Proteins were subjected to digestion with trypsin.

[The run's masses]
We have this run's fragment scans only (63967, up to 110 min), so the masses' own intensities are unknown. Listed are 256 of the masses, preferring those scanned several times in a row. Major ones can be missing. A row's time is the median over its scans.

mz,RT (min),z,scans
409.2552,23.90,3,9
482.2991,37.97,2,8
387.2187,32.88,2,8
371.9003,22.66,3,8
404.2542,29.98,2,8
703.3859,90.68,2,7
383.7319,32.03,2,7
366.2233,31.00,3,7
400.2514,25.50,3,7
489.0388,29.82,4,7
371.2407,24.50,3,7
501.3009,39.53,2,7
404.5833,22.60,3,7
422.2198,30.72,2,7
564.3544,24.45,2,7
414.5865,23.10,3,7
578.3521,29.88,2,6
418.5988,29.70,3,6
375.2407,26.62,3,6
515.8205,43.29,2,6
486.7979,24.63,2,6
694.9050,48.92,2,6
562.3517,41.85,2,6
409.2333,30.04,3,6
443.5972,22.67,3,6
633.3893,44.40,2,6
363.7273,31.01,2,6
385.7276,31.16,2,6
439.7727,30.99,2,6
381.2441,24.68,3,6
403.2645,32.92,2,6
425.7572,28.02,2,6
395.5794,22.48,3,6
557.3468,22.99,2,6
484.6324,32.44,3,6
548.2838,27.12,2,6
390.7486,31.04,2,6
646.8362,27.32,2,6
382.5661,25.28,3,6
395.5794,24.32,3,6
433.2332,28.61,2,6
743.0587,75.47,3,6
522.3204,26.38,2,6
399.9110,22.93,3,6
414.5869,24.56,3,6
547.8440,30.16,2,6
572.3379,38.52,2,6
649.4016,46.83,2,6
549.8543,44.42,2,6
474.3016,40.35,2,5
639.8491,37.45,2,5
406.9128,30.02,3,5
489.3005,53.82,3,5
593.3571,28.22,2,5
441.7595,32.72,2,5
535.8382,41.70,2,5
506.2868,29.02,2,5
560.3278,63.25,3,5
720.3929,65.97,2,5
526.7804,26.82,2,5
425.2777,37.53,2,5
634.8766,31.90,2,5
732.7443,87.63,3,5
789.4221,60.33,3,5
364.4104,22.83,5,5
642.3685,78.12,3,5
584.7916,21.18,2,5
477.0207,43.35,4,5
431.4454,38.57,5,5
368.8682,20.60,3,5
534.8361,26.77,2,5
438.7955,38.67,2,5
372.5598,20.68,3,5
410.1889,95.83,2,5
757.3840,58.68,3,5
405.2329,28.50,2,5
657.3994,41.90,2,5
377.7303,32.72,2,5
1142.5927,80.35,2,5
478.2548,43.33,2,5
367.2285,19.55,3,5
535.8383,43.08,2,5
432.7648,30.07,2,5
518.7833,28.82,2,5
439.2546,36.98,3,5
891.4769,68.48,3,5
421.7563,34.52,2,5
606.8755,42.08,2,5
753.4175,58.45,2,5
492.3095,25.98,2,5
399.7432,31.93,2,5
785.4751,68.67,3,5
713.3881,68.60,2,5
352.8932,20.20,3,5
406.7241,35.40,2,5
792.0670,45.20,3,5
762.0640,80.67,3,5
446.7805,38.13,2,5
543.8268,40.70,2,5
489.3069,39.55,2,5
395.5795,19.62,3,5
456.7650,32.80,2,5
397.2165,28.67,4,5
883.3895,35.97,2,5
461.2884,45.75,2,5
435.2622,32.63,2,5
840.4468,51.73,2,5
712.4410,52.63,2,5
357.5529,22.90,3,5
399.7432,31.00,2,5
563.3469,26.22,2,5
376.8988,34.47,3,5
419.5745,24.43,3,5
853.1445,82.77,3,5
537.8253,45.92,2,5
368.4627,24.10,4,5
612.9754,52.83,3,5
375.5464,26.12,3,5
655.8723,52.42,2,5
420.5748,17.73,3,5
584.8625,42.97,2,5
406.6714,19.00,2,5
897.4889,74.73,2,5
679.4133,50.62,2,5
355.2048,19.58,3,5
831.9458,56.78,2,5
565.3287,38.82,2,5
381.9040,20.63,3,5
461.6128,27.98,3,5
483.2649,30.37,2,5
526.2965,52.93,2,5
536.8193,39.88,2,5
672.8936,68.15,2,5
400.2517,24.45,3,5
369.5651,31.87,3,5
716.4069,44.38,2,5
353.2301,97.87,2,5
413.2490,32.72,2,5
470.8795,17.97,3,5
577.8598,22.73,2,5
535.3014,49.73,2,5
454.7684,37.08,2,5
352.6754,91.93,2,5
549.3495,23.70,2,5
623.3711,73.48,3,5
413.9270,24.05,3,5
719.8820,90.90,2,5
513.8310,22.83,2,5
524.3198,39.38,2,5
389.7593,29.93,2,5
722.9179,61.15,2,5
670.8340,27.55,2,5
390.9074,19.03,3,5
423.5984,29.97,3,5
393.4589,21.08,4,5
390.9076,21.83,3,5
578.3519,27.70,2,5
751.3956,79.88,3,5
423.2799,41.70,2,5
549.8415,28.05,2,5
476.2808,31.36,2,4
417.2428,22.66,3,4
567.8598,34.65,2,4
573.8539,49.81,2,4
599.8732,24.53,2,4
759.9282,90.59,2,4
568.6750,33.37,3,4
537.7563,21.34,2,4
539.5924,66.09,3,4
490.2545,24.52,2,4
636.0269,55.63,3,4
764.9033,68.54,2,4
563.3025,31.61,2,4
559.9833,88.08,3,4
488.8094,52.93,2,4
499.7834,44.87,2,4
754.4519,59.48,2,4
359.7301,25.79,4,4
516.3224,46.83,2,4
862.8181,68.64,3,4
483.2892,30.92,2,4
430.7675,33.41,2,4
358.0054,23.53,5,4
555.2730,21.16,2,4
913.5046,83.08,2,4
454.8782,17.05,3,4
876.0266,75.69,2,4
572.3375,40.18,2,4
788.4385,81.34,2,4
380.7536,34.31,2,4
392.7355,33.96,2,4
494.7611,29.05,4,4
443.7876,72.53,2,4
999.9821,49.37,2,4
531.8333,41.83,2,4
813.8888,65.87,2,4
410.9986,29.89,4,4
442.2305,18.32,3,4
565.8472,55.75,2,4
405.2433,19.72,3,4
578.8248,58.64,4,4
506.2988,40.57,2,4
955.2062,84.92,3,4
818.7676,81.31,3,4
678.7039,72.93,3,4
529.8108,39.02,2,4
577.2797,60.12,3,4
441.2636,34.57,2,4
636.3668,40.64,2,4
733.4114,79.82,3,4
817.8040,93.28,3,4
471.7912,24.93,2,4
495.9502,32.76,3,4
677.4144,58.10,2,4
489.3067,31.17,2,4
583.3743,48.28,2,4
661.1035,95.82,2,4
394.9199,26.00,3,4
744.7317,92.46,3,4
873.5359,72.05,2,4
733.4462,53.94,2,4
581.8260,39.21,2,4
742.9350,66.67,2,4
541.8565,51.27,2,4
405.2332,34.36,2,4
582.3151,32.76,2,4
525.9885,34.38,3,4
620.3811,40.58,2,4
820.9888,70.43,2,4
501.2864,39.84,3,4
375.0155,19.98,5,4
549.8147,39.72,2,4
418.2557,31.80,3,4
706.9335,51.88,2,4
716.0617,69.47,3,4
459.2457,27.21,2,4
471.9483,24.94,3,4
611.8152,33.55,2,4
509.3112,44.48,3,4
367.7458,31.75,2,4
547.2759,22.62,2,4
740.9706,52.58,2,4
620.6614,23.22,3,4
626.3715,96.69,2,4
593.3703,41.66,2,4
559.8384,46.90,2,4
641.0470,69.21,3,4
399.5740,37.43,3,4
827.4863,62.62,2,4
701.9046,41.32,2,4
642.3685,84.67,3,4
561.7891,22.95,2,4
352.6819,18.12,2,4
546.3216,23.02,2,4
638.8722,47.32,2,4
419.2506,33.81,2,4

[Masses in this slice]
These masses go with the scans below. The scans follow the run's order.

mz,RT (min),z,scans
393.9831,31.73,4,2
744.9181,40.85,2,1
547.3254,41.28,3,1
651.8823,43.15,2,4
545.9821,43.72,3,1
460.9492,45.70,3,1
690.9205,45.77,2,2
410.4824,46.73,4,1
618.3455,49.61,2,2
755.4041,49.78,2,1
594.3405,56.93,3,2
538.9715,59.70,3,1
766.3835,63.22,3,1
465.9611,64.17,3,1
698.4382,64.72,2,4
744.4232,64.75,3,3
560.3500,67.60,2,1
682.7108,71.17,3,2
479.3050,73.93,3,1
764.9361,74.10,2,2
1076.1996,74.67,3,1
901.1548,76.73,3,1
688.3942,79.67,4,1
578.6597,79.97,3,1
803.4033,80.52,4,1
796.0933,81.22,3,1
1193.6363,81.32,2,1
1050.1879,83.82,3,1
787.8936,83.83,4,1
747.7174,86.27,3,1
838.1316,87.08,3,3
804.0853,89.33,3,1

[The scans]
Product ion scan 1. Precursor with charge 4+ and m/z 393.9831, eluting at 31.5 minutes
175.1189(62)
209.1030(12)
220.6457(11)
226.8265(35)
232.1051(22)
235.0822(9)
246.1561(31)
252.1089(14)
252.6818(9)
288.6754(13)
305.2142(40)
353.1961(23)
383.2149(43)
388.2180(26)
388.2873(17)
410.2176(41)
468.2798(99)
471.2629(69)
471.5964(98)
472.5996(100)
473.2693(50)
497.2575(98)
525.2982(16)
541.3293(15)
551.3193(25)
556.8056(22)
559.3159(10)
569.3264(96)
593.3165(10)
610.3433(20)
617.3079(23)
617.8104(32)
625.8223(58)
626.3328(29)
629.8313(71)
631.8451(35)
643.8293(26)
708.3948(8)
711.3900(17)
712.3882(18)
Match: [TMTpro]-RDENFK[TMTpro]R
Match confidence: very likely
Identified fragments: 175.1189 = y1; 556.8056 = y6 2+; 288.6754 = b2 2+; 353.1961 = b3 2+; 410.2176 = b4 2+; 559.3159 = b2-NH3; 305.2142 = whole tag

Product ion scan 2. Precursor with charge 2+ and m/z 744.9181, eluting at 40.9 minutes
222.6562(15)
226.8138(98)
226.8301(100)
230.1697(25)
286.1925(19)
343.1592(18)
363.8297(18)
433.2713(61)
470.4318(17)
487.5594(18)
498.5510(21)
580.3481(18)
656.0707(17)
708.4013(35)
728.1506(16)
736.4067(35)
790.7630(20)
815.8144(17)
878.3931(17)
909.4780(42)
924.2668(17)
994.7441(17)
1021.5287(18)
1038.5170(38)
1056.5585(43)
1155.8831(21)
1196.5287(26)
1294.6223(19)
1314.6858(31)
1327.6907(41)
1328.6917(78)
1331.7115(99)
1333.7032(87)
Match: [TMTpro]-QFQSNEK[TMTpro]
Match confidence: very likely
Identified fragments: 1056.5585 = y6; 433.2713 = b1; 580.3481 = b2; 708.4013 = b3; 909.4780 = b5; 1038.5170 = b6; 736.4067 = precursor-NH3 2+

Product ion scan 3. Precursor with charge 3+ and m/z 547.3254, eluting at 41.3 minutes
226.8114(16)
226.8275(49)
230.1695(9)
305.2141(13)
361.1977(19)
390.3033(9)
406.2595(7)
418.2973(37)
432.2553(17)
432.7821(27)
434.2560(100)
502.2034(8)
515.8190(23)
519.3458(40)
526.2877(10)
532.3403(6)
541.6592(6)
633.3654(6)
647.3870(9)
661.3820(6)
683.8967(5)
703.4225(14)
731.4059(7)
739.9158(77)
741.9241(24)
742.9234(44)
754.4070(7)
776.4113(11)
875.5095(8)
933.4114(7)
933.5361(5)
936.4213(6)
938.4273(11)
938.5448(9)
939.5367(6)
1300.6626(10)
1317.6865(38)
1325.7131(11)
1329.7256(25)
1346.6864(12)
Match: [TMTpro]-LNEDGK[TMTpro]TVR
Match confidence: near certain
Identified fragments: 432.7821 = y5 2+; 418.2973 = b1; 532.3403 = b2; 661.3820 = b3; 776.4113 = b4; 633.3654 = b6 2+; 683.8967 = b7 2+; 390.3033 = a1; 305.2141 = whole tag

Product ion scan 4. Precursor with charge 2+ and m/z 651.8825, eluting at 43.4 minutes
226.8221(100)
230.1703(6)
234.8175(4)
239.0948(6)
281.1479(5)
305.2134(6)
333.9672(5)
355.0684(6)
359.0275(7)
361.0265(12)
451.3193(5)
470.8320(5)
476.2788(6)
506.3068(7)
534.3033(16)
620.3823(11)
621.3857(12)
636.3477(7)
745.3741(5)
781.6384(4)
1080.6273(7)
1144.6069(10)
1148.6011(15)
Match: no confident match

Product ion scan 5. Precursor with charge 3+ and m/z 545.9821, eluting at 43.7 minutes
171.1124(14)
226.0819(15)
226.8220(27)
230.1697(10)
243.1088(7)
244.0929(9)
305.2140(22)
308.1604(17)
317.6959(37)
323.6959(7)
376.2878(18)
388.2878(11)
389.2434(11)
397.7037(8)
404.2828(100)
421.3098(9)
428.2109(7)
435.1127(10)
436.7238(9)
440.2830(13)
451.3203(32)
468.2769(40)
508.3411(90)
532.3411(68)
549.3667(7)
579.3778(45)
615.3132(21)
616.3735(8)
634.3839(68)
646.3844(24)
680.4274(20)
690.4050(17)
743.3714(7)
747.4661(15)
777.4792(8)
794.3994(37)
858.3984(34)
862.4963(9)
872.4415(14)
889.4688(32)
Match: [TMTpro]-VQNQDLGS[Dehydrated]GK[TMTpro]
Match confidence: very likely
Identified fragments: 451.3203 = y1; 508.3411 = y2; 634.3839 = y4; 317.6959 = y4 2+; 747.4661 = y5; 862.4963 = y6; 404.2828 = b1; 532.3411 = b2; 646.3844 = b3; 889.4688 = b5; 616.3735 = y4-H2O; 872.4415 = b5-NH3; 376.2878 = a1; 171.1124 = internal LG; 243.1088 = internal QN; 244.0929 = internal QD; 305.2140 = whole tag

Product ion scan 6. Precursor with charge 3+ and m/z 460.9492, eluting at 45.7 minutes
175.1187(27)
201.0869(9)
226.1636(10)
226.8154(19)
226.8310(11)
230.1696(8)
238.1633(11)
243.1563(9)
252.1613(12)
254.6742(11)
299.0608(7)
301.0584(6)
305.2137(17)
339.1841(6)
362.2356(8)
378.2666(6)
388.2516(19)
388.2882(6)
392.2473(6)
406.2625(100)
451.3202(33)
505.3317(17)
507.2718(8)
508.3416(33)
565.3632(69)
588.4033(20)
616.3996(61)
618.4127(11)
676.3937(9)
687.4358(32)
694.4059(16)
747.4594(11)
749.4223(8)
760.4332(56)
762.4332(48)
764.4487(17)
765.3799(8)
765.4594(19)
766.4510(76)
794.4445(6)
Match: [TMTpro]-TPIAEGGK[TMTpro]
Match confidence: near certain
Identified fragments: 451.3202 = y1; 226.1636 = y1 2+; 508.3416 = y2; 254.6742 = y2 2+; 565.3632 = y3; 694.4059 = y4; 406.2625 = b1; 616.3996 = b3; 687.4358 = b4; 676.3937 = y4-H2O; 378.2666 = a1; 588.4033 = a3; 201.0869 = internal AE; 305.2137 = whole tag

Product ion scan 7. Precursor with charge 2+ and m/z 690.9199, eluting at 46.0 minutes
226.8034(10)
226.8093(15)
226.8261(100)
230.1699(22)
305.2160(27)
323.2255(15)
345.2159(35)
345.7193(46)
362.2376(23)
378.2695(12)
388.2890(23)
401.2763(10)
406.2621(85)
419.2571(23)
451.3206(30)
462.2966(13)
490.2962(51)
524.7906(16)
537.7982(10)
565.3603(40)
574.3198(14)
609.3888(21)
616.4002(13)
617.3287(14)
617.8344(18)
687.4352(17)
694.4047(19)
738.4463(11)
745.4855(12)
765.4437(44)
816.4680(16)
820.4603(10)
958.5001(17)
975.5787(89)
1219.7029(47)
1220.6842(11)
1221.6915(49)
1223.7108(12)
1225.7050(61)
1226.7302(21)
The same neutral mass as scan 6, in a different charge state and at about the same time. The peaks in common include scan 6's b1, b3, b4, y1, y3 and y4.
Match: [TMTpro]-TPIAEGGK[TMTpro]
Match confidence: near certain
Identified fragments: 451.3206 = y1; 565.3603 = y3; 694.4047 = y4; 765.4437 = y5; 975.5787 = y7; 406.2621 = b1; 616.4002 = b3; 687.4352 = b4; 816.4680 = b5; 378.2695 = a1; 305.2160 = whole tag

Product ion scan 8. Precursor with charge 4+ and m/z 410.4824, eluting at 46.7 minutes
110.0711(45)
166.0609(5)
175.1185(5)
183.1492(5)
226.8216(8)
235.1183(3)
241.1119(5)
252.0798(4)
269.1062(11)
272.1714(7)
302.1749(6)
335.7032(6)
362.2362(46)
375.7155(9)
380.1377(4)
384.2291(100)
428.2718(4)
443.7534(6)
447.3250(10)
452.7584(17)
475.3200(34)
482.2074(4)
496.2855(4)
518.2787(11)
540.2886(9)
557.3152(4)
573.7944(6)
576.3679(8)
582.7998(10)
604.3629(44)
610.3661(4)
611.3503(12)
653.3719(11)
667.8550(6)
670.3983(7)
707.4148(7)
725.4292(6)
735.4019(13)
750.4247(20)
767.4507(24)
Match: [TMTpro]-GLEMHPLERPR
Match confidence: near certain
Identified fragments: 175.1185 = y1; 272.1714 = y2; 428.2718 = y3; 557.3152 = y4; 670.3983 = y5; 335.7032 = y5 2+; 767.4507 = y6; 384.2291 = y6 2+; 452.7584 = y7 2+; 302.1749 = y7 3+; 518.2787 = y8 2+; 582.7998 = y9 2+; 362.2362 = b1; 475.3200 = b2; 604.3629 = b3; 735.4019 = b4; 540.2886 = y4-NH3; 653.3719 = y5-NH3; 750.4247 = y6-NH3; 375.7155 = y6-NH3 2+; 443.7534 = y7-H2O 2+; 573.7944 = y9-H2O 2+; 447.3250 = a2; 576.3679 = a3; 235.1183 = internal HP; 241.1119 = internal MH-CO; 269.1062 = internal MH; 496.2855 = internal PLER; 110.0711 = imm(H)

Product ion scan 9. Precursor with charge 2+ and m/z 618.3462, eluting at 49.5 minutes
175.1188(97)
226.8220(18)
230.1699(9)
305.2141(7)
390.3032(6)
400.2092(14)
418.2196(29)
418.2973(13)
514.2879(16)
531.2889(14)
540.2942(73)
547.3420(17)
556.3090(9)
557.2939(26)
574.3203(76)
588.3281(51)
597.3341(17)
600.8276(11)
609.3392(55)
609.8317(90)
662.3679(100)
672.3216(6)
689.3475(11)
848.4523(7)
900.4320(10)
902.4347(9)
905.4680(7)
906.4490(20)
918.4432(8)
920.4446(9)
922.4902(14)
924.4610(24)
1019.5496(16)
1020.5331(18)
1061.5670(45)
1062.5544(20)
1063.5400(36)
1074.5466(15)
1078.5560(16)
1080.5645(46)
Match: [TMTpro]-LEDWGRR
Match confidence: near certain
Identified fragments: 175.1188 = y1; 574.3203 = y4; 689.3475 = y5; 418.2973 = b1; 547.3420 = b2; 662.3679 = b3; 848.4523 = b4; 905.4680 = b5; 1061.5670 = b6; 531.2889 = b6 2+; 556.3090 = y4-H2O; 557.2939 = y4-NH3; 672.3216 = y5-NH3; 390.3032 = a1; 609.3392 = precursor-H2O 2+; 609.8317 = precursor-NH3 2+; 400.2092 = internal WGR; 305.2141 = whole tag

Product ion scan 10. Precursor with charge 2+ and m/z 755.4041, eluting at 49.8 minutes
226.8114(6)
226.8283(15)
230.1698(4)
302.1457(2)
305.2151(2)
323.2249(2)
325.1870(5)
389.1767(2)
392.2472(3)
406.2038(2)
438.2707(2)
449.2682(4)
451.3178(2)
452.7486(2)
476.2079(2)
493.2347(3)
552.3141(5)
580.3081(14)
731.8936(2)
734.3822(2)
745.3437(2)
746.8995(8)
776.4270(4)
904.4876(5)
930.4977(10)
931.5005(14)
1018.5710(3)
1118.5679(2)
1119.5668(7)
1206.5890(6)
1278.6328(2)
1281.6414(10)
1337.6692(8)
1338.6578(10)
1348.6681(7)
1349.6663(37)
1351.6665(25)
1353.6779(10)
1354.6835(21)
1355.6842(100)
Match: [TMTpro]-SGMPVQISSGSR
Match confidence: near certain
Identified fragments: 406.2038 = y4; 493.2347 = y5; 734.3822 = y7; 930.4977 = y9; 1118.5679 = y11; 392.2472 = b1; 449.2682 = b2; 580.3081 = b3; 776.4270 = b5; 904.4876 = b6; 302.1457 = y3-NH3; 389.1767 = y4-NH3; 476.2079 = y5-NH3; 552.3141 = a3; 746.8995 = precursor-NH3 2+; 305.2151 = whole tag

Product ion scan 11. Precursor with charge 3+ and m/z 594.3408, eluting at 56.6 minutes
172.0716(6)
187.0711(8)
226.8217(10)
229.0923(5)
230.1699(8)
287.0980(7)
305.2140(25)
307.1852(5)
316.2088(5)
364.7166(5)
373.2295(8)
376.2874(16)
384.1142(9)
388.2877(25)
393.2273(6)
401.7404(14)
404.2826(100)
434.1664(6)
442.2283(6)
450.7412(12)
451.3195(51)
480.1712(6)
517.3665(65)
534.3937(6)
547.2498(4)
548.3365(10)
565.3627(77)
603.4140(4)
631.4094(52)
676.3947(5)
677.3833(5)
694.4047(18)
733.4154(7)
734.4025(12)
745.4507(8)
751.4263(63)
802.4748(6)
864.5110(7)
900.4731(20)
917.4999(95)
Match: [TMTpro]-VLNNGDLGENK[TMTpro]
Match confidence: near certain
Identified fragments: 451.3195 = y1; 565.3627 = y2; 694.4047 = y3; 751.4263 = y4; 864.5110 = y5; 404.2826 = b1; 517.3665 = b2; 631.4094 = b3; 745.4507 = b4; 802.4748 = b5; 917.4999 = b6; 548.3365 = y2-NH3; 676.3947 = y3-H2O; 677.3833 = y3-NH3; 733.4154 = y4-H2O; 734.4025 = y4-NH3; 900.4731 = b6-NH3; 376.2874 = a1; 603.4140 = a3; 172.0716 = internal NG; 187.0711 = internal GE; 229.0923 = internal NN; 287.0980 = internal NGD; 305.2140 = whole tag

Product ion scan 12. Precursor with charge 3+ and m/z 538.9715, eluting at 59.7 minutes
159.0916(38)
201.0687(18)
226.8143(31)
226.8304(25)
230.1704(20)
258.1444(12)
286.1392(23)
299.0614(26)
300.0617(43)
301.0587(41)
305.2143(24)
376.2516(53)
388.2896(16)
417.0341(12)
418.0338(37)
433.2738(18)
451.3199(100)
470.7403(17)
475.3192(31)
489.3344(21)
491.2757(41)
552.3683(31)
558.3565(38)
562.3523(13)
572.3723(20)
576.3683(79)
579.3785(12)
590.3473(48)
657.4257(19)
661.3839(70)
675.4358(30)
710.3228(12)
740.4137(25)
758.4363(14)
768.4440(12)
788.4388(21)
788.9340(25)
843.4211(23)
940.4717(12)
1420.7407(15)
Match: [TMTpro]-ADVAWDTTK[TMTpro]
Match confidence: near certain
Identified fragments: 451.3199 = y1; 552.3683 = y2; 768.4440 = y4; 376.2516 = b1; 491.2757 = b2; 590.3473 = b3; 661.3839 = b4; 562.3523 = a3; 286.1392 = internal DVA; 159.0916 = imm(W); 305.2143 = whole tag

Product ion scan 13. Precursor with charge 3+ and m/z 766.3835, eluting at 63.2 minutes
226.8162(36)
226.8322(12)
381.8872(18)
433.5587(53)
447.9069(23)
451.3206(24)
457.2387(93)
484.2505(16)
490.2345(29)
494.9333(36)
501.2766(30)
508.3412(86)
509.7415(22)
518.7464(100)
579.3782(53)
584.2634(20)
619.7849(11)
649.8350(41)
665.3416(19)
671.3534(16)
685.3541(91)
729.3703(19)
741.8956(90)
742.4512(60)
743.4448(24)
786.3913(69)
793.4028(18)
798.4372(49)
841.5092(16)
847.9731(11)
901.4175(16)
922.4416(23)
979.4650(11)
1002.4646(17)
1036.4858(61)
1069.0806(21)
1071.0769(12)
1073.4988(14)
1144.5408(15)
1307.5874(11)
Match: [TMTpro]-GTSDQEGGMASMVYAGK[TMTpro]
Match confidence: near certain
Identified fragments: 451.3206 = y1; 508.3412 = y2; 579.3782 = y3; 841.5092 = y5; 665.3416 = b4; 793.4028 = b5; 922.4416 = b6; 979.4650 = b7; 1036.4858 = b8; 1307.5874 = b11-H2O

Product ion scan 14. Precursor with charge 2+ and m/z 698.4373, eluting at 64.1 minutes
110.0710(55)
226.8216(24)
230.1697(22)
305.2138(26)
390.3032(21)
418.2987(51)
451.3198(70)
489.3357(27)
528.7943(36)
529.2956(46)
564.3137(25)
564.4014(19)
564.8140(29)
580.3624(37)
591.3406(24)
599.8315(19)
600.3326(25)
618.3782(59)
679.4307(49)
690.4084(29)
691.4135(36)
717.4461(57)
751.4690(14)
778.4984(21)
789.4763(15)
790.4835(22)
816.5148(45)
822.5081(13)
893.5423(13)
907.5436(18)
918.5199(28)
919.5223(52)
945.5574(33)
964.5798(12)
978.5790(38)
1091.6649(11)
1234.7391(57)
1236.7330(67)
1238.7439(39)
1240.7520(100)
Match: [TMTpro]-LAEVVEK[TMTpro]
Match confidence: near certain
Identified fragments: 451.3198 = y1; 580.3624 = y2; 679.4307 = y3; 778.4984 = y4; 907.5436 = y5; 978.5790 = y6; 418.2987 = b1; 489.3357 = b2; 618.3782 = b3; 717.4461 = b4; 816.5148 = b5; 945.5574 = b6; 390.3032 = a1; 305.2138 = whole tag
Probable co-eluting peptide: [TMTpro]-TANVVEHAAAAADLK[TMTpro], charge 3, m/z 697.07; its peaks: 564.4014 = y2; 591.3406 = b3; 690.4084 = b4; 789.4763 = b5; 918.5199 = b6

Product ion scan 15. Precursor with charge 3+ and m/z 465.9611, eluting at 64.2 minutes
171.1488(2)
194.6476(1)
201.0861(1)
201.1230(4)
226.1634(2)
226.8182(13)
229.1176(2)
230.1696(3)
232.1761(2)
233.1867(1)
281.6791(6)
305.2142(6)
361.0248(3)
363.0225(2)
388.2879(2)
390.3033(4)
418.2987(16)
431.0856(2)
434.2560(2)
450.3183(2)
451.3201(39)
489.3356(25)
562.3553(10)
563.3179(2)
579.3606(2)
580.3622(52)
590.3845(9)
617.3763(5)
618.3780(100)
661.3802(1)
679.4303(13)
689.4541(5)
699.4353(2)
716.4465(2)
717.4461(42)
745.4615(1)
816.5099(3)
Same neutral mass as scan 14, at another charge and at about the same time. Shared peaks include scan 14's b1, b2, b3, b4, b5, y1, y2 and y3.
Match: [TMTpro]-LAEVVEK[TMTpro]
Match confidence: very likely
Identified fragments: 451.3201 = y1; 226.1634 = y1 2+; 580.3622 = y2; 679.4303 = y3; 418.2987 = b1; 489.3356 = b2; 618.3780 = b3; 717.4461 = b4; 816.5099 = b5; 562.3553 = y2-H2O; 281.6791 = y2-H2O 2+; 699.4353 = b4-H2O; 390.3033 = a1; 590.3845 = a3; 689.4541 = a4; 201.0861 = internal AE; 201.1230 = internal EV-CO; 229.1176 = internal EV; 305.2142 = whole tag

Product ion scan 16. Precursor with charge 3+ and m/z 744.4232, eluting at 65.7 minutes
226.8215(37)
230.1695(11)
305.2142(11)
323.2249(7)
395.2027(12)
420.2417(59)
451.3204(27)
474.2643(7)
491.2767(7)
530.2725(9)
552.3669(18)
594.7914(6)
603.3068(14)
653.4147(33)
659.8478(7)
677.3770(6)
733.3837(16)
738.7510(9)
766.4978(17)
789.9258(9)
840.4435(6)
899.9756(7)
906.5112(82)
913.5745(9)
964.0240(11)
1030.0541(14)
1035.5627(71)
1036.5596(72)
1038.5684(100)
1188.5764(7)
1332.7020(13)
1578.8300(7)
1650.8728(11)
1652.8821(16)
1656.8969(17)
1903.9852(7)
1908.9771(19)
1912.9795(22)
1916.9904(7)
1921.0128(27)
Match: [TMTpro]-N[Deamidated]ASVNREELFITTK[TMTpro]
Match confidence: near certain
Identified fragments: 451.3204 = y1; 552.3669 = y2; 653.4147 = y3; 766.4978 = y4; 913.5745 = y5; 906.5112 = y13 2+; 420.2417 = b1; 491.2767 = b2; 677.3770 = b4; 474.2643 = b6 2+; 603.3068 = b8 2+; 659.8478 = b9 2+; 733.3837 = b10 2+; 1578.8300 = b11; 789.9258 = b11 2+; 840.4435 = b12 2+; 530.2725 = b7-NH3 2+; 1188.5764 = b8-NH3; 594.7914 = b8-NH3 2+; 738.7510 = precursor-NH3 3+; 305.2142 = whole tag

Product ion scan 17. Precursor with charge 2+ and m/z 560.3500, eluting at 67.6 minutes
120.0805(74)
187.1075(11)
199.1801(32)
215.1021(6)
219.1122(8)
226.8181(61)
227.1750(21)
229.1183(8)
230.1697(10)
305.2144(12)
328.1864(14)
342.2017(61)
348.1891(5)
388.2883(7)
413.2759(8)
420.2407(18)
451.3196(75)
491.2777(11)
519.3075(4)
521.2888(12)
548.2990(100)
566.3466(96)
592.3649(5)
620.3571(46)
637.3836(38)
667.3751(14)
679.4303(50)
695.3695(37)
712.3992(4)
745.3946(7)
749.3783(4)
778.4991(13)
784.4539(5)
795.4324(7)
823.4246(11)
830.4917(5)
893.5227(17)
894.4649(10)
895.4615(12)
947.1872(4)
Match: LLDVLDK[TMTpro]
Match confidence: near certain
Identified fragments: 451.3196 = y1; 566.3466 = y2; 679.4303 = y3; 778.4991 = y4; 893.5227 = y5; 227.1750 = b2; 342.2017 = b3; 199.1801 = a2; 328.1864 = internal LDV; 305.2144 = whole tag

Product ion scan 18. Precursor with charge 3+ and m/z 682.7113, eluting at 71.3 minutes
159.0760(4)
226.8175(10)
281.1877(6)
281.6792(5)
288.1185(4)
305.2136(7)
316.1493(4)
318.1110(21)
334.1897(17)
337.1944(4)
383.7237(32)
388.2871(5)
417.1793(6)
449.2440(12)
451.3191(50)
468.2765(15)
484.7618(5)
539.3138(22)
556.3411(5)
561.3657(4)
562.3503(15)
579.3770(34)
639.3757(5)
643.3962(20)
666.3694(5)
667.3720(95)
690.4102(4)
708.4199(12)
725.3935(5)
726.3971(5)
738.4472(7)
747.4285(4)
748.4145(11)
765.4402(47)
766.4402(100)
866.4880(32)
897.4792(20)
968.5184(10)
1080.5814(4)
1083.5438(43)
Match: [TMTpro]-YAQVMADVIGDQK[TMTpro]
Match confidence: near certain
Identified fragments: 451.3191 = y1; 579.3770 = y2; 468.2765 = b1; 539.3138 = b2; 667.3720 = b3; 766.4402 = b4; 897.4792 = b5; 968.5184 = b6; 1083.5438 = b7; 561.3657 = y2-H2O; 562.3503 = y2-NH3; 281.6792 = y2-NH3 2+; 639.3757 = a3; 738.4472 = a4; 318.1110 = internal MAD; 417.1793 = internal VMAD; 305.2136 = whole tag

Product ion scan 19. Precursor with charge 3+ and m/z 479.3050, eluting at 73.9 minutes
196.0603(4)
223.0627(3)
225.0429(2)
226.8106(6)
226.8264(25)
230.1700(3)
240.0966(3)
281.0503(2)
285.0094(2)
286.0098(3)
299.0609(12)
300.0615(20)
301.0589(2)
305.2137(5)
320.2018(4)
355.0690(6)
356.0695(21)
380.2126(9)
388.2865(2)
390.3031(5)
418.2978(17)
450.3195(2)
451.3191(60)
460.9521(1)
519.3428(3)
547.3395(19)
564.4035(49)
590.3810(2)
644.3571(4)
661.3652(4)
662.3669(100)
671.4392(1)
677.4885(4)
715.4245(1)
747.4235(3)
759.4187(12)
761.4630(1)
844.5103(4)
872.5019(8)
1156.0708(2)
Match: [TMTpro]-IEDPLLK[TMTpro]
Match confidence: near certain
Identified fragments: 451.3191 = y1; 564.4035 = y2; 677.4885 = y3; 418.2978 = b1; 547.3395 = b2; 662.3669 = b3; 759.4187 = b4; 872.5019 = b5; 644.3571 = b3-H2O; 390.3031 = a1; 519.3428 = a2; 844.5103 = a5; 305.2137 = whole tag

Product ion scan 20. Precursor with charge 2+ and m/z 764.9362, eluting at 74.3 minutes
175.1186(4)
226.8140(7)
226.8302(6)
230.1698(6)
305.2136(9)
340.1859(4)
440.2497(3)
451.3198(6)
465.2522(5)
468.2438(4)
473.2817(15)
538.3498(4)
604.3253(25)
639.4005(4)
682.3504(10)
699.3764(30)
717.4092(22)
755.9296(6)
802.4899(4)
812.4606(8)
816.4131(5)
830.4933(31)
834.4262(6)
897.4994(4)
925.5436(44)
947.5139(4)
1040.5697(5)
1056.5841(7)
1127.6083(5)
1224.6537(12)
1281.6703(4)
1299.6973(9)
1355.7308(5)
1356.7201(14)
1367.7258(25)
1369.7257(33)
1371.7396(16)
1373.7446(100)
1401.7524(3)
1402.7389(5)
Match: [TMTpro]-PSDLIPELQGR
Match confidence: near certain
Identified fragments: 175.1186 = y1; 473.2817 = y4; 699.3764 = y6; 812.4606 = y7; 925.5436 = y8; 1040.5697 = y9; 1127.6083 = y10; 604.3253 = b3; 717.4092 = b4; 830.4933 = b5; 1056.5841 = b7; 682.3504 = y6-NH3; 755.9296 = precursor-H2O 2+; 340.1859 = internal IPE; 468.2438 = internal PELQ; 305.2136 = whole tag

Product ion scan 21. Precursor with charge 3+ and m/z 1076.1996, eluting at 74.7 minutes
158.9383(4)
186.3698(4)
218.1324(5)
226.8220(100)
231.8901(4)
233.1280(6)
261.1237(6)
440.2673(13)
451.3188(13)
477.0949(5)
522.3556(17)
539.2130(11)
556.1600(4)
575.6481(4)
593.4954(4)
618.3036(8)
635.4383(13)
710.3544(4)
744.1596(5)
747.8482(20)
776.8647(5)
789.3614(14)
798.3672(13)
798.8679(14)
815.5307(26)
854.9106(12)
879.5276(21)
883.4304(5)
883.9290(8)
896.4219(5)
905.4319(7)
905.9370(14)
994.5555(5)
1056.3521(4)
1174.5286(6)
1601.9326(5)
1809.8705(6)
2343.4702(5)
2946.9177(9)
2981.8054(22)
Match: [TMTpro]-RYEYGFDSGDTITPYYDPM[Oxidation]IAK[TMTpro]
Match confidence: very likely
Identified fragments: 451.3188 = y1; 522.3556 = y2; 635.4383 = y3; 879.5276 = y5; 440.2673 = y5 2+; 994.5555 = y6; 618.3036 = b7 2+; 747.8482 = b10 2+; 798.3672 = b11 2+; 854.9106 = b12 2+; 1809.8705 = b13; 905.4319 = b13 2+; 1174.5286 = b17 2+; 815.5307 = y5-CH4SO; 789.3614 = b11-H2O 2+; 896.4219 = b13-H2O 2+; 539.2130 = internal PYYD; 798.8679 = b11 2+ 13C; 905.9370 = b13 2+ 13C

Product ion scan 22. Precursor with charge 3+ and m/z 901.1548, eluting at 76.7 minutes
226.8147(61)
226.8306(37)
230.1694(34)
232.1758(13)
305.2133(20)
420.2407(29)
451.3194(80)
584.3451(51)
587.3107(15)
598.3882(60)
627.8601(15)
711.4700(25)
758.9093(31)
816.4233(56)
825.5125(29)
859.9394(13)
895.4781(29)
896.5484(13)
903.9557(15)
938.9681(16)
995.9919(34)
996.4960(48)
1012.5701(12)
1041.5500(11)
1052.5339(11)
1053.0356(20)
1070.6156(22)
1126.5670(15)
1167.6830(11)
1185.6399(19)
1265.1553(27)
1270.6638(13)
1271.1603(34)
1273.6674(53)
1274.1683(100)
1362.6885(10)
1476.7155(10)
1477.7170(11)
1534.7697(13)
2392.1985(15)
Match: [TMTpro]-DSLK[TMTpro]DSFDDSSANLFK[TMTpro]
Match confidence: near certain
Identified fragments: 451.3194 = y1; 598.3882 = y2; 711.4700 = y3; 825.5125 = y4; 896.5484 = y5; 1070.6156 = y7; 1185.6399 = y8; 1534.7697 = y11; 1041.5500 = y13 2+; 420.2407 = b1; 1167.6830 = b5; 584.3451 = b5 2+; 627.8601 = b6 2+; 758.9093 = b8 2+; 816.4233 = b9 2+; 859.9394 = b10 2+; 938.9681 = b12 2+; 995.9919 = b13 2+; 1052.5339 = b14 2+; 895.4781 = precursor-NH3 3+; 305.2133 = whole tag; 996.4960 = b13 2+ 13C; 1053.0356 = b14 2+ 13C

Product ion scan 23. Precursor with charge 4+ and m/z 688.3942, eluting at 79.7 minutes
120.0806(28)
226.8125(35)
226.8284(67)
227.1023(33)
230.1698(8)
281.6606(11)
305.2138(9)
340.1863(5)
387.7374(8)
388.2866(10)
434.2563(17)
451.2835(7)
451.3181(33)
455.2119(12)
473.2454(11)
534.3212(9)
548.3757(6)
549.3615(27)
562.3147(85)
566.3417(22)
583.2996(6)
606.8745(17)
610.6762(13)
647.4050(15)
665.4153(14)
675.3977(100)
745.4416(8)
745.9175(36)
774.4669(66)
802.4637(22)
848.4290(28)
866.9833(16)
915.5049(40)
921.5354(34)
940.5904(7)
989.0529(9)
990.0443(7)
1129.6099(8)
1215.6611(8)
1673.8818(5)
Match: [TMTpro]-EQIVFPEIN[Deamidated]YDK[TMTpro]VDK[TMTpro]
Match confidence: very likely
Identified fragments: 451.3181 = y1; 566.3417 = y2; 665.4153 = y3; 549.3615 = y4 2+; 606.8745 = y5 2+; 745.9175 = y7 2+; 802.4637 = y8 2+; 866.9833 = y9 2+; 915.5049 = y10 2+; 610.6762 = y10 3+; 989.0529 = y11 2+; 434.2563 = b1; 562.3147 = b2; 675.3977 = b3; 774.4669 = b4; 921.5354 = b5; 1129.6099 = b7-H2O; 534.3212 = a2; 647.4050 = a3; 227.1023 = internal PE; 340.1863 = internal PEI; 455.2119 = internal PEIN[Deamidated]; 120.0806 = imm(F); 305.2138 = whole tag

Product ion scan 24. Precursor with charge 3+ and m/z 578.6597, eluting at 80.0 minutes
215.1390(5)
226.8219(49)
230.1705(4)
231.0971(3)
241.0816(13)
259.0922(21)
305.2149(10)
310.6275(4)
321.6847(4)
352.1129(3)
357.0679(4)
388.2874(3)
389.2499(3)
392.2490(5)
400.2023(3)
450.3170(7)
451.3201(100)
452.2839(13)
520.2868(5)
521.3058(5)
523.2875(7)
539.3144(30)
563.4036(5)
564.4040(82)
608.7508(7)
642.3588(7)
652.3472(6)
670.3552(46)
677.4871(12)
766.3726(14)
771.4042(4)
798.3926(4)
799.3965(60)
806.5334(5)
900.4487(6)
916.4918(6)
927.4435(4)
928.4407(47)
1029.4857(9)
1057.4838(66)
Match: [TMTpro]-FSMEEEILK[TMTpro]
Match confidence: near certain
Identified fragments: 451.3201 = y1; 564.4040 = y2; 677.4871 = y3; 806.5334 = y4; 452.2839 = b1; 539.3144 = b2; 670.3552 = b3; 799.3965 = b4; 928.4407 = b5; 1057.4838 = b6; 521.3058 = b2-H2O; 652.3472 = b3-H2O; 642.3588 = a3; 771.4042 = a4; 900.4487 = a5; 1029.4857 = a6; 231.0971 = internal EE-CO; 241.0816 = internal EE-H2O; 259.0922 = internal EE; 305.2149 = whole tag

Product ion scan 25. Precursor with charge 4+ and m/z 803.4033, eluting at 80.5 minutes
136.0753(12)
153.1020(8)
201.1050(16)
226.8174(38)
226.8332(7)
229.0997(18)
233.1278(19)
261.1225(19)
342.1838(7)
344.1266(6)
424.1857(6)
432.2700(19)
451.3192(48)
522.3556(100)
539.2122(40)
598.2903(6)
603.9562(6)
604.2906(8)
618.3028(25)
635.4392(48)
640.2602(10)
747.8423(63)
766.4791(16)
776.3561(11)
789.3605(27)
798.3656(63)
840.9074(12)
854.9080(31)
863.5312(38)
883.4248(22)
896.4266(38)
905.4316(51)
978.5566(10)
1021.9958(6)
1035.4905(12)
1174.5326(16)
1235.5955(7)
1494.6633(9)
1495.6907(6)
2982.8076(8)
Against scan 21, this peptide measures about 15.99 Da lighter. Recurring here: that scan's b10 2+, b11 2+, b12 2+, b13 2+, b17 2+, y1, y2 and y3. Shifted by that mass, divided by the ion's charge: that scan's y5 to 863.5312, y5 2+ to 432.2700, y6 to 978.5566.
Match: [TMTpro]-RYEYGFDSGDTITPYYDPMIAK[TMTpro]
Match confidence: near certain
Identified fragments: 451.3192 = y1; 522.3556 = y2; 635.4392 = y3; 766.4791 = y4; 863.5312 = y5; 432.2700 = y5 2+; 978.5566 = y6; 1235.5955 = b7; 618.3028 = b7 2+; 747.8423 = b10 2+; 798.3656 = b11 2+; 854.9080 = b12 2+; 905.4316 = b13 2+; 1035.4905 = b15 2+; 1174.5326 = b17 2+; 789.3605 = b11-H2O 2+; 896.4266 = b13-H2O 2+; 201.1050 = internal PM-CO; 229.0997 = internal PM; 233.1278 = internal PY-CO; 261.1225 = internal PY; 342.1838 = internal PMI; 344.1266 = internal DPM; 424.1857 = internal PYY; 539.2122 = internal PYYD; 136.0753 = imm(Y)

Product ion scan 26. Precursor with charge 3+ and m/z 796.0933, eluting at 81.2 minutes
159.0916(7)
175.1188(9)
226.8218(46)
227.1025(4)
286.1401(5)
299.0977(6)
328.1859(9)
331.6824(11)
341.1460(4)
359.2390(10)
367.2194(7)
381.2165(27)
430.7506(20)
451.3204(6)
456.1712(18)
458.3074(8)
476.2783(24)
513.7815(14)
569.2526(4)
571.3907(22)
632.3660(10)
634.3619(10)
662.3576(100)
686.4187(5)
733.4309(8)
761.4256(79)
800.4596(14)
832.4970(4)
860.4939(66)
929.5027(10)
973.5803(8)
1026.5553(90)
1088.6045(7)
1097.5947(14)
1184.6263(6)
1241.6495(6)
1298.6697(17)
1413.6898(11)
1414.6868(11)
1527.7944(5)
Match: [TMTpro]-GNWVVIDGGSAPENDIVAIR
Match confidence: near certain
Identified fragments: 175.1188 = y1; 359.2390 = y3; 458.3074 = y4; 571.3907 = y5; 686.4187 = y6; 800.4596 = y7; 929.5027 = y8; 1026.5553 = y9; 513.7815 = y9 2+; 1097.5947 = y10; 1184.6263 = y11; 1241.6495 = y12; 1298.6697 = y13; 1413.6898 = y14; 476.2783 = b2; 662.3576 = b3; 761.4256 = b4; 860.4939 = b5; 973.5803 = b6; 1088.6045 = b7; 634.3619 = a3; 733.4309 = a4; 832.4970 = a5; 227.1025 = internal PE; 286.1401 = internal IDG; 328.1859 = internal VID; 341.1460 = internal PEN; 456.1712 = internal PEND; 569.2526 = internal PENDI; 159.0916 = imm(W); 1414.6868 = y14 13C

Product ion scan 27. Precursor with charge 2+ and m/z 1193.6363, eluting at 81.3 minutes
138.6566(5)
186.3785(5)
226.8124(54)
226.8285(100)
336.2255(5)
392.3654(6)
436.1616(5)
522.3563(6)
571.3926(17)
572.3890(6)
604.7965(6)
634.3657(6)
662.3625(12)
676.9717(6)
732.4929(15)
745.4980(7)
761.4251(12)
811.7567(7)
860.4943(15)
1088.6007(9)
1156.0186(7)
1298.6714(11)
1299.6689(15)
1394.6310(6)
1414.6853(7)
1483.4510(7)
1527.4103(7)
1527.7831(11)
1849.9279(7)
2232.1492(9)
Same neutral mass as scan 26, in a different charge state and at about the same time. Shared peaks include that scan's b3, b4, b5, b7, y5 and y13.
Match: [TMTpro]-GNWVVIDGGSAPENDIVAIR
Match confidence: very likely
Identified fragments: 571.3926 = y5; 1298.6714 = y13; 662.3625 = b3; 761.4251 = b4; 860.4943 = b5; 1088.6007 = b7; 634.3657 = a3; 1299.6689 = y13 13C

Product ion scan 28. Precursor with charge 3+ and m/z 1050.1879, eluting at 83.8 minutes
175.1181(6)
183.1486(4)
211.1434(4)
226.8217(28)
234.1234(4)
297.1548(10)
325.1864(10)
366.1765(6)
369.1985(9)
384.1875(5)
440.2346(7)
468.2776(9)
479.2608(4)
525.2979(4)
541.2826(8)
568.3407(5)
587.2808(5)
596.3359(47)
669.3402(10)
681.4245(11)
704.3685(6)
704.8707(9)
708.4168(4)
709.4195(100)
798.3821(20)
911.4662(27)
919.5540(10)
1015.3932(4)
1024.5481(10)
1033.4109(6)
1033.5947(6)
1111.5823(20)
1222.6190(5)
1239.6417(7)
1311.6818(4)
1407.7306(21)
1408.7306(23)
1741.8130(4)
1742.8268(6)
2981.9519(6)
Match: [TMTpro]-YGAIPINFDEDSDPAQSIIEQTAGHR
Match confidence: near certain
Identified fragments: 175.1181 = y1; 369.1985 = y3; 440.2346 = y4; 541.2826 = y5; 669.3402 = y6; 798.3821 = y7; 911.4662 = y8; 1024.5481 = y9; 1111.5823 = y10; 1239.6417 = y11; 1407.7306 = y13; 704.3685 = y13 2+; 468.2776 = b1; 525.2979 = b2; 596.3359 = b3; 709.4195 = b4; 919.5540 = b6; 1033.5947 = b7; 1741.8130 = b13; 1222.6190 = y11-NH3; 568.3407 = a3; 681.4245 = a4; 183.1486 = internal IP-CO; 211.1434 = internal IP; 297.1548 = internal PAQ; 325.1864 = internal PIN; 384.1875 = internal PAQS; 587.2808 = internal PINFD; 704.8707 = y13 2+ 13C; 1408.7306 = y13 13C; 1742.8268 = b13 13C

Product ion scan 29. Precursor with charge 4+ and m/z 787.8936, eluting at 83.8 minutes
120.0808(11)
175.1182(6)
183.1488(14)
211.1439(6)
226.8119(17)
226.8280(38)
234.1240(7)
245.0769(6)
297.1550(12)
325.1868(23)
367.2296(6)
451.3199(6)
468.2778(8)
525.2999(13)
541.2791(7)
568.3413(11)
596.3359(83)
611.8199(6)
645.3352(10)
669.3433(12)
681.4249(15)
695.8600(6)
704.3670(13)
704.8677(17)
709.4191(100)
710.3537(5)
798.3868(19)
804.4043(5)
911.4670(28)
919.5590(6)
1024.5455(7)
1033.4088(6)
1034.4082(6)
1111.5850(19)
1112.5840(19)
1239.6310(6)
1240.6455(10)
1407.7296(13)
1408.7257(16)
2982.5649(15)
The same neutral mass as scan 28, at another charge and at about the same time. Recurring here: that scan's y6, y7, y8, y9, y10, y11, y13 and y13 2+.
Match: [TMTpro]-YGAIPINFDEDSDPAQSIIEQTAGHR
Match confidence: near certain
Identified fragments: 175.1182 = y1; 541.2791 = y5; 669.3433 = y6; 798.3868 = y7; 911.4670 = y8; 1024.5455 = y9; 1111.5850 = y10; 1239.6310 = y11; 1407.7296 = y13; 704.3670 = y13 2+; 468.2778 = b1; 525.2999 = b2; 596.3359 = b3; 709.4191 = b4; 919.5590 = b6; 611.8199 = y11-NH3 2+; 695.8600 = y13-NH3 2+; 568.3413 = a3; 681.4249 = a4; 183.1488 = internal IP-CO; 211.1439 = internal IP; 245.0769 = internal DE; 297.1550 = internal PAQ; 325.1868 = internal PIN; 120.0808 = imm(F); 704.8677 = y13 2+ 13C; 1112.5840 = y10 13C; 1408.7257 = y13 13C

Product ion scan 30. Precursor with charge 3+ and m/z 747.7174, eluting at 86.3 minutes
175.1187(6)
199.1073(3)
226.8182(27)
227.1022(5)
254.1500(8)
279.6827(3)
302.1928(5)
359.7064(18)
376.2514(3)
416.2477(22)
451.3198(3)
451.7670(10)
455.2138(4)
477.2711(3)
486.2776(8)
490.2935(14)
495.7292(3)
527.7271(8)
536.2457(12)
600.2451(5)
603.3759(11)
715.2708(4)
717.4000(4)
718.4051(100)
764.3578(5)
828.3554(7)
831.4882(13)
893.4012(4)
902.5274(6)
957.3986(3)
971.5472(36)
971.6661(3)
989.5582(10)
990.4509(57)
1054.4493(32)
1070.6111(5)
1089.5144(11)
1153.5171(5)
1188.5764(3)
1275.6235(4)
Match: [TMTpro]-ANLDLASVVPELDM[Oxidation]YDR
Match confidence: near certain
Identified fragments: 175.1187 = y1; 600.2451 = y4; 715.2708 = y5; 828.3554 = y6; 957.3986 = y7; 1054.4493 = y8; 527.7271 = y8 2+; 1153.5171 = y9; 376.2514 = b1; 490.2935 = b2; 603.3759 = b3; 718.4051 = b4; 831.4882 = b5; 902.5274 = b6; 989.5582 = b7; 536.2457 = y4-CH4SO; 764.3578 = y6-CH4SO; 893.4012 = y7-CH4SO; 990.4509 = y8-CH4SO; 495.7292 = y8-CH4SO 2+; 1089.5144 = y9-CH4SO; 1275.6235 = y11-CH4SO; 971.5472 = b7-H2O; 1070.6111 = b8-H2O; 199.1073 = internal PE-CO; 227.1022 = internal PE; 455.2138 = internal PELD

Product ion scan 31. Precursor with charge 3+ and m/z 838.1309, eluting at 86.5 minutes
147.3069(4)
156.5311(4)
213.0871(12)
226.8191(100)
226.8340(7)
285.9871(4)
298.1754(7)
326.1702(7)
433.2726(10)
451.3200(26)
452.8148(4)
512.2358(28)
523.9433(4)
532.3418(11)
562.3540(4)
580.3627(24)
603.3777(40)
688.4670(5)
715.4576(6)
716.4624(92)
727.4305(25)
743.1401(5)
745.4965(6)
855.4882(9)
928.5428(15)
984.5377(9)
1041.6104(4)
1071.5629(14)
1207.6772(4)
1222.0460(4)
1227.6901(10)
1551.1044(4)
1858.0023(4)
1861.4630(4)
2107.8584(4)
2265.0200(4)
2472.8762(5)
Match: [TMTpro]-QVAIPDIADLTSEQFQ[Deamidated]K[TMTpro]
Match confidence: near certain
Identified fragments: 451.3200 = y1; 580.3627 = y2; 727.4305 = y3; 855.4882 = y4; 984.5377 = y5; 1071.5629 = y6; 433.2726 = b1; 532.3418 = b2; 603.3777 = b3; 716.4624 = b4; 928.5428 = b6; 1227.6901 = b9; 562.3540 = y2-H2O; 688.4670 = a4; 213.0871 = internal PD; 326.1702 = internal IPD; 512.2358 = internal PDIAD

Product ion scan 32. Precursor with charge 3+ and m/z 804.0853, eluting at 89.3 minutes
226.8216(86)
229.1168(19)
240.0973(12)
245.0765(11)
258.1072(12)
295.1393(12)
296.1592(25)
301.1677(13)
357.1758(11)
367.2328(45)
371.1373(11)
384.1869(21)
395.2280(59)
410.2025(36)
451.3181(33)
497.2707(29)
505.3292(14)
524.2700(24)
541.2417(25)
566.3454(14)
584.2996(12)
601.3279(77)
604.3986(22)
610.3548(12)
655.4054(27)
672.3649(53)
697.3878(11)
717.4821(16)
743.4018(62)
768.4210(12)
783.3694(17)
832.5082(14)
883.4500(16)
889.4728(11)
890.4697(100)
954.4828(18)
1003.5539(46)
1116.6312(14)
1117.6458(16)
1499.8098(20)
Match: [TMTpro]-TVVLDEADEMLSM[Oxidation]GFK[TMTpro] picked at isotope +1
Match confidence: toss-up
Identified fragments: 451.3181 = y1; 655.4054 = y3; 889.4728 = y5; 505.3292 = b2; 604.3986 = b3; 717.4821 = b4; 832.5082 = b5; 890.4697 = y5 13C

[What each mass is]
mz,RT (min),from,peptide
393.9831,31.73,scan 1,[TMTpro]-RDENFK[TMTpro]R
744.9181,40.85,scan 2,[TMTpro]-QFQSNEK[TMTpro]
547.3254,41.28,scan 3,[TMTpro]-LNEDGK[TMTpro]TVR
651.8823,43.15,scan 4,unlabelled
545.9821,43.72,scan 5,[TMTpro]-VQNQDLGS[Dehydrated]GK[TMTpro]
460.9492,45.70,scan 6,[TMTpro]-TPIAEGGK[TMTpro]
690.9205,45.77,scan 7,[TMTpro]-TPIAEGGK[TMTpro]
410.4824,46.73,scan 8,[TMTpro]-GLEMHPLERPR
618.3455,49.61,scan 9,[TMTpro]-LEDWGRR
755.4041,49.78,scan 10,[TMTpro]-SGMPVQISSGSR
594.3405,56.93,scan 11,[TMTpro]-VLNNGDLGENK[TMTpro]
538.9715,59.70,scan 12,[TMTpro]-ADVAWDTTK[TMTpro]
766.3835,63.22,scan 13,[TMTpro]-GTSDQEGGMASMVYAGK[TMTpro]
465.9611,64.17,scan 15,[TMTpro]-LAEVVEK[TMTpro]
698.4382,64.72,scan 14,[TMTpro]-LAEVVEK[TMTpro]
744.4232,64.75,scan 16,[TMTpro]-N[Deamidated]ASVNREELFITTK[TMTpro]
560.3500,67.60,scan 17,LLDVLDK[TMTpro]
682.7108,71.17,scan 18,[TMTpro]-YAQVMADVIGDQK[TMTpro]
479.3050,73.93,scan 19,[TMTpro]-IEDPLLK[TMTpro]
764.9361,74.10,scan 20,[TMTpro]-PSDLIPELQGR
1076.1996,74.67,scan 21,[TMTpro]-RYEYGFDSGDTITPYYDPM[Oxidation]IAK[TMTpro]
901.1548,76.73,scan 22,[TMTpro]-DSLK[TMTpro]DSFDDSSANLFK[TMTpro]
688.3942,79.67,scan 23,[TMTpro]-EQIVFPEIN[Deamidated]YDK[TMTpro]VDK[TMTpro]
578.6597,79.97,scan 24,[TMTpro]-FSMEEEILK[TMTpro]
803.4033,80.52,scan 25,[TMTpro]-RYEYGFDSGDTITPYYDPMIAK[TMTpro]
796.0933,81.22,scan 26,[TMTpro]-GNWVVIDGGSAPENDIVAIR
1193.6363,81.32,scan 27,[TMTpro]-GNWVVIDGGSAPENDIVAIR
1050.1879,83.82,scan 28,[TMTpro]-YGAIPINFDEDSDPAQSIIEQTAGHR
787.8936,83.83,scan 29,[TMTpro]-YGAIPINFDEDSDPAQSIIEQTAGHR
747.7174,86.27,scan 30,[TMTpro]-ANLDLASVVPELDM[Oxidation]YDR
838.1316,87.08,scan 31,[TMTpro]-QVAIPDIADLTSEQFQ[Deamidated]K[TMTpro]
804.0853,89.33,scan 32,[TMTpro]-TVVLDEADEMLSM[Oxidation]GFK[TMTpro] picked at isotope +1 (uncertain)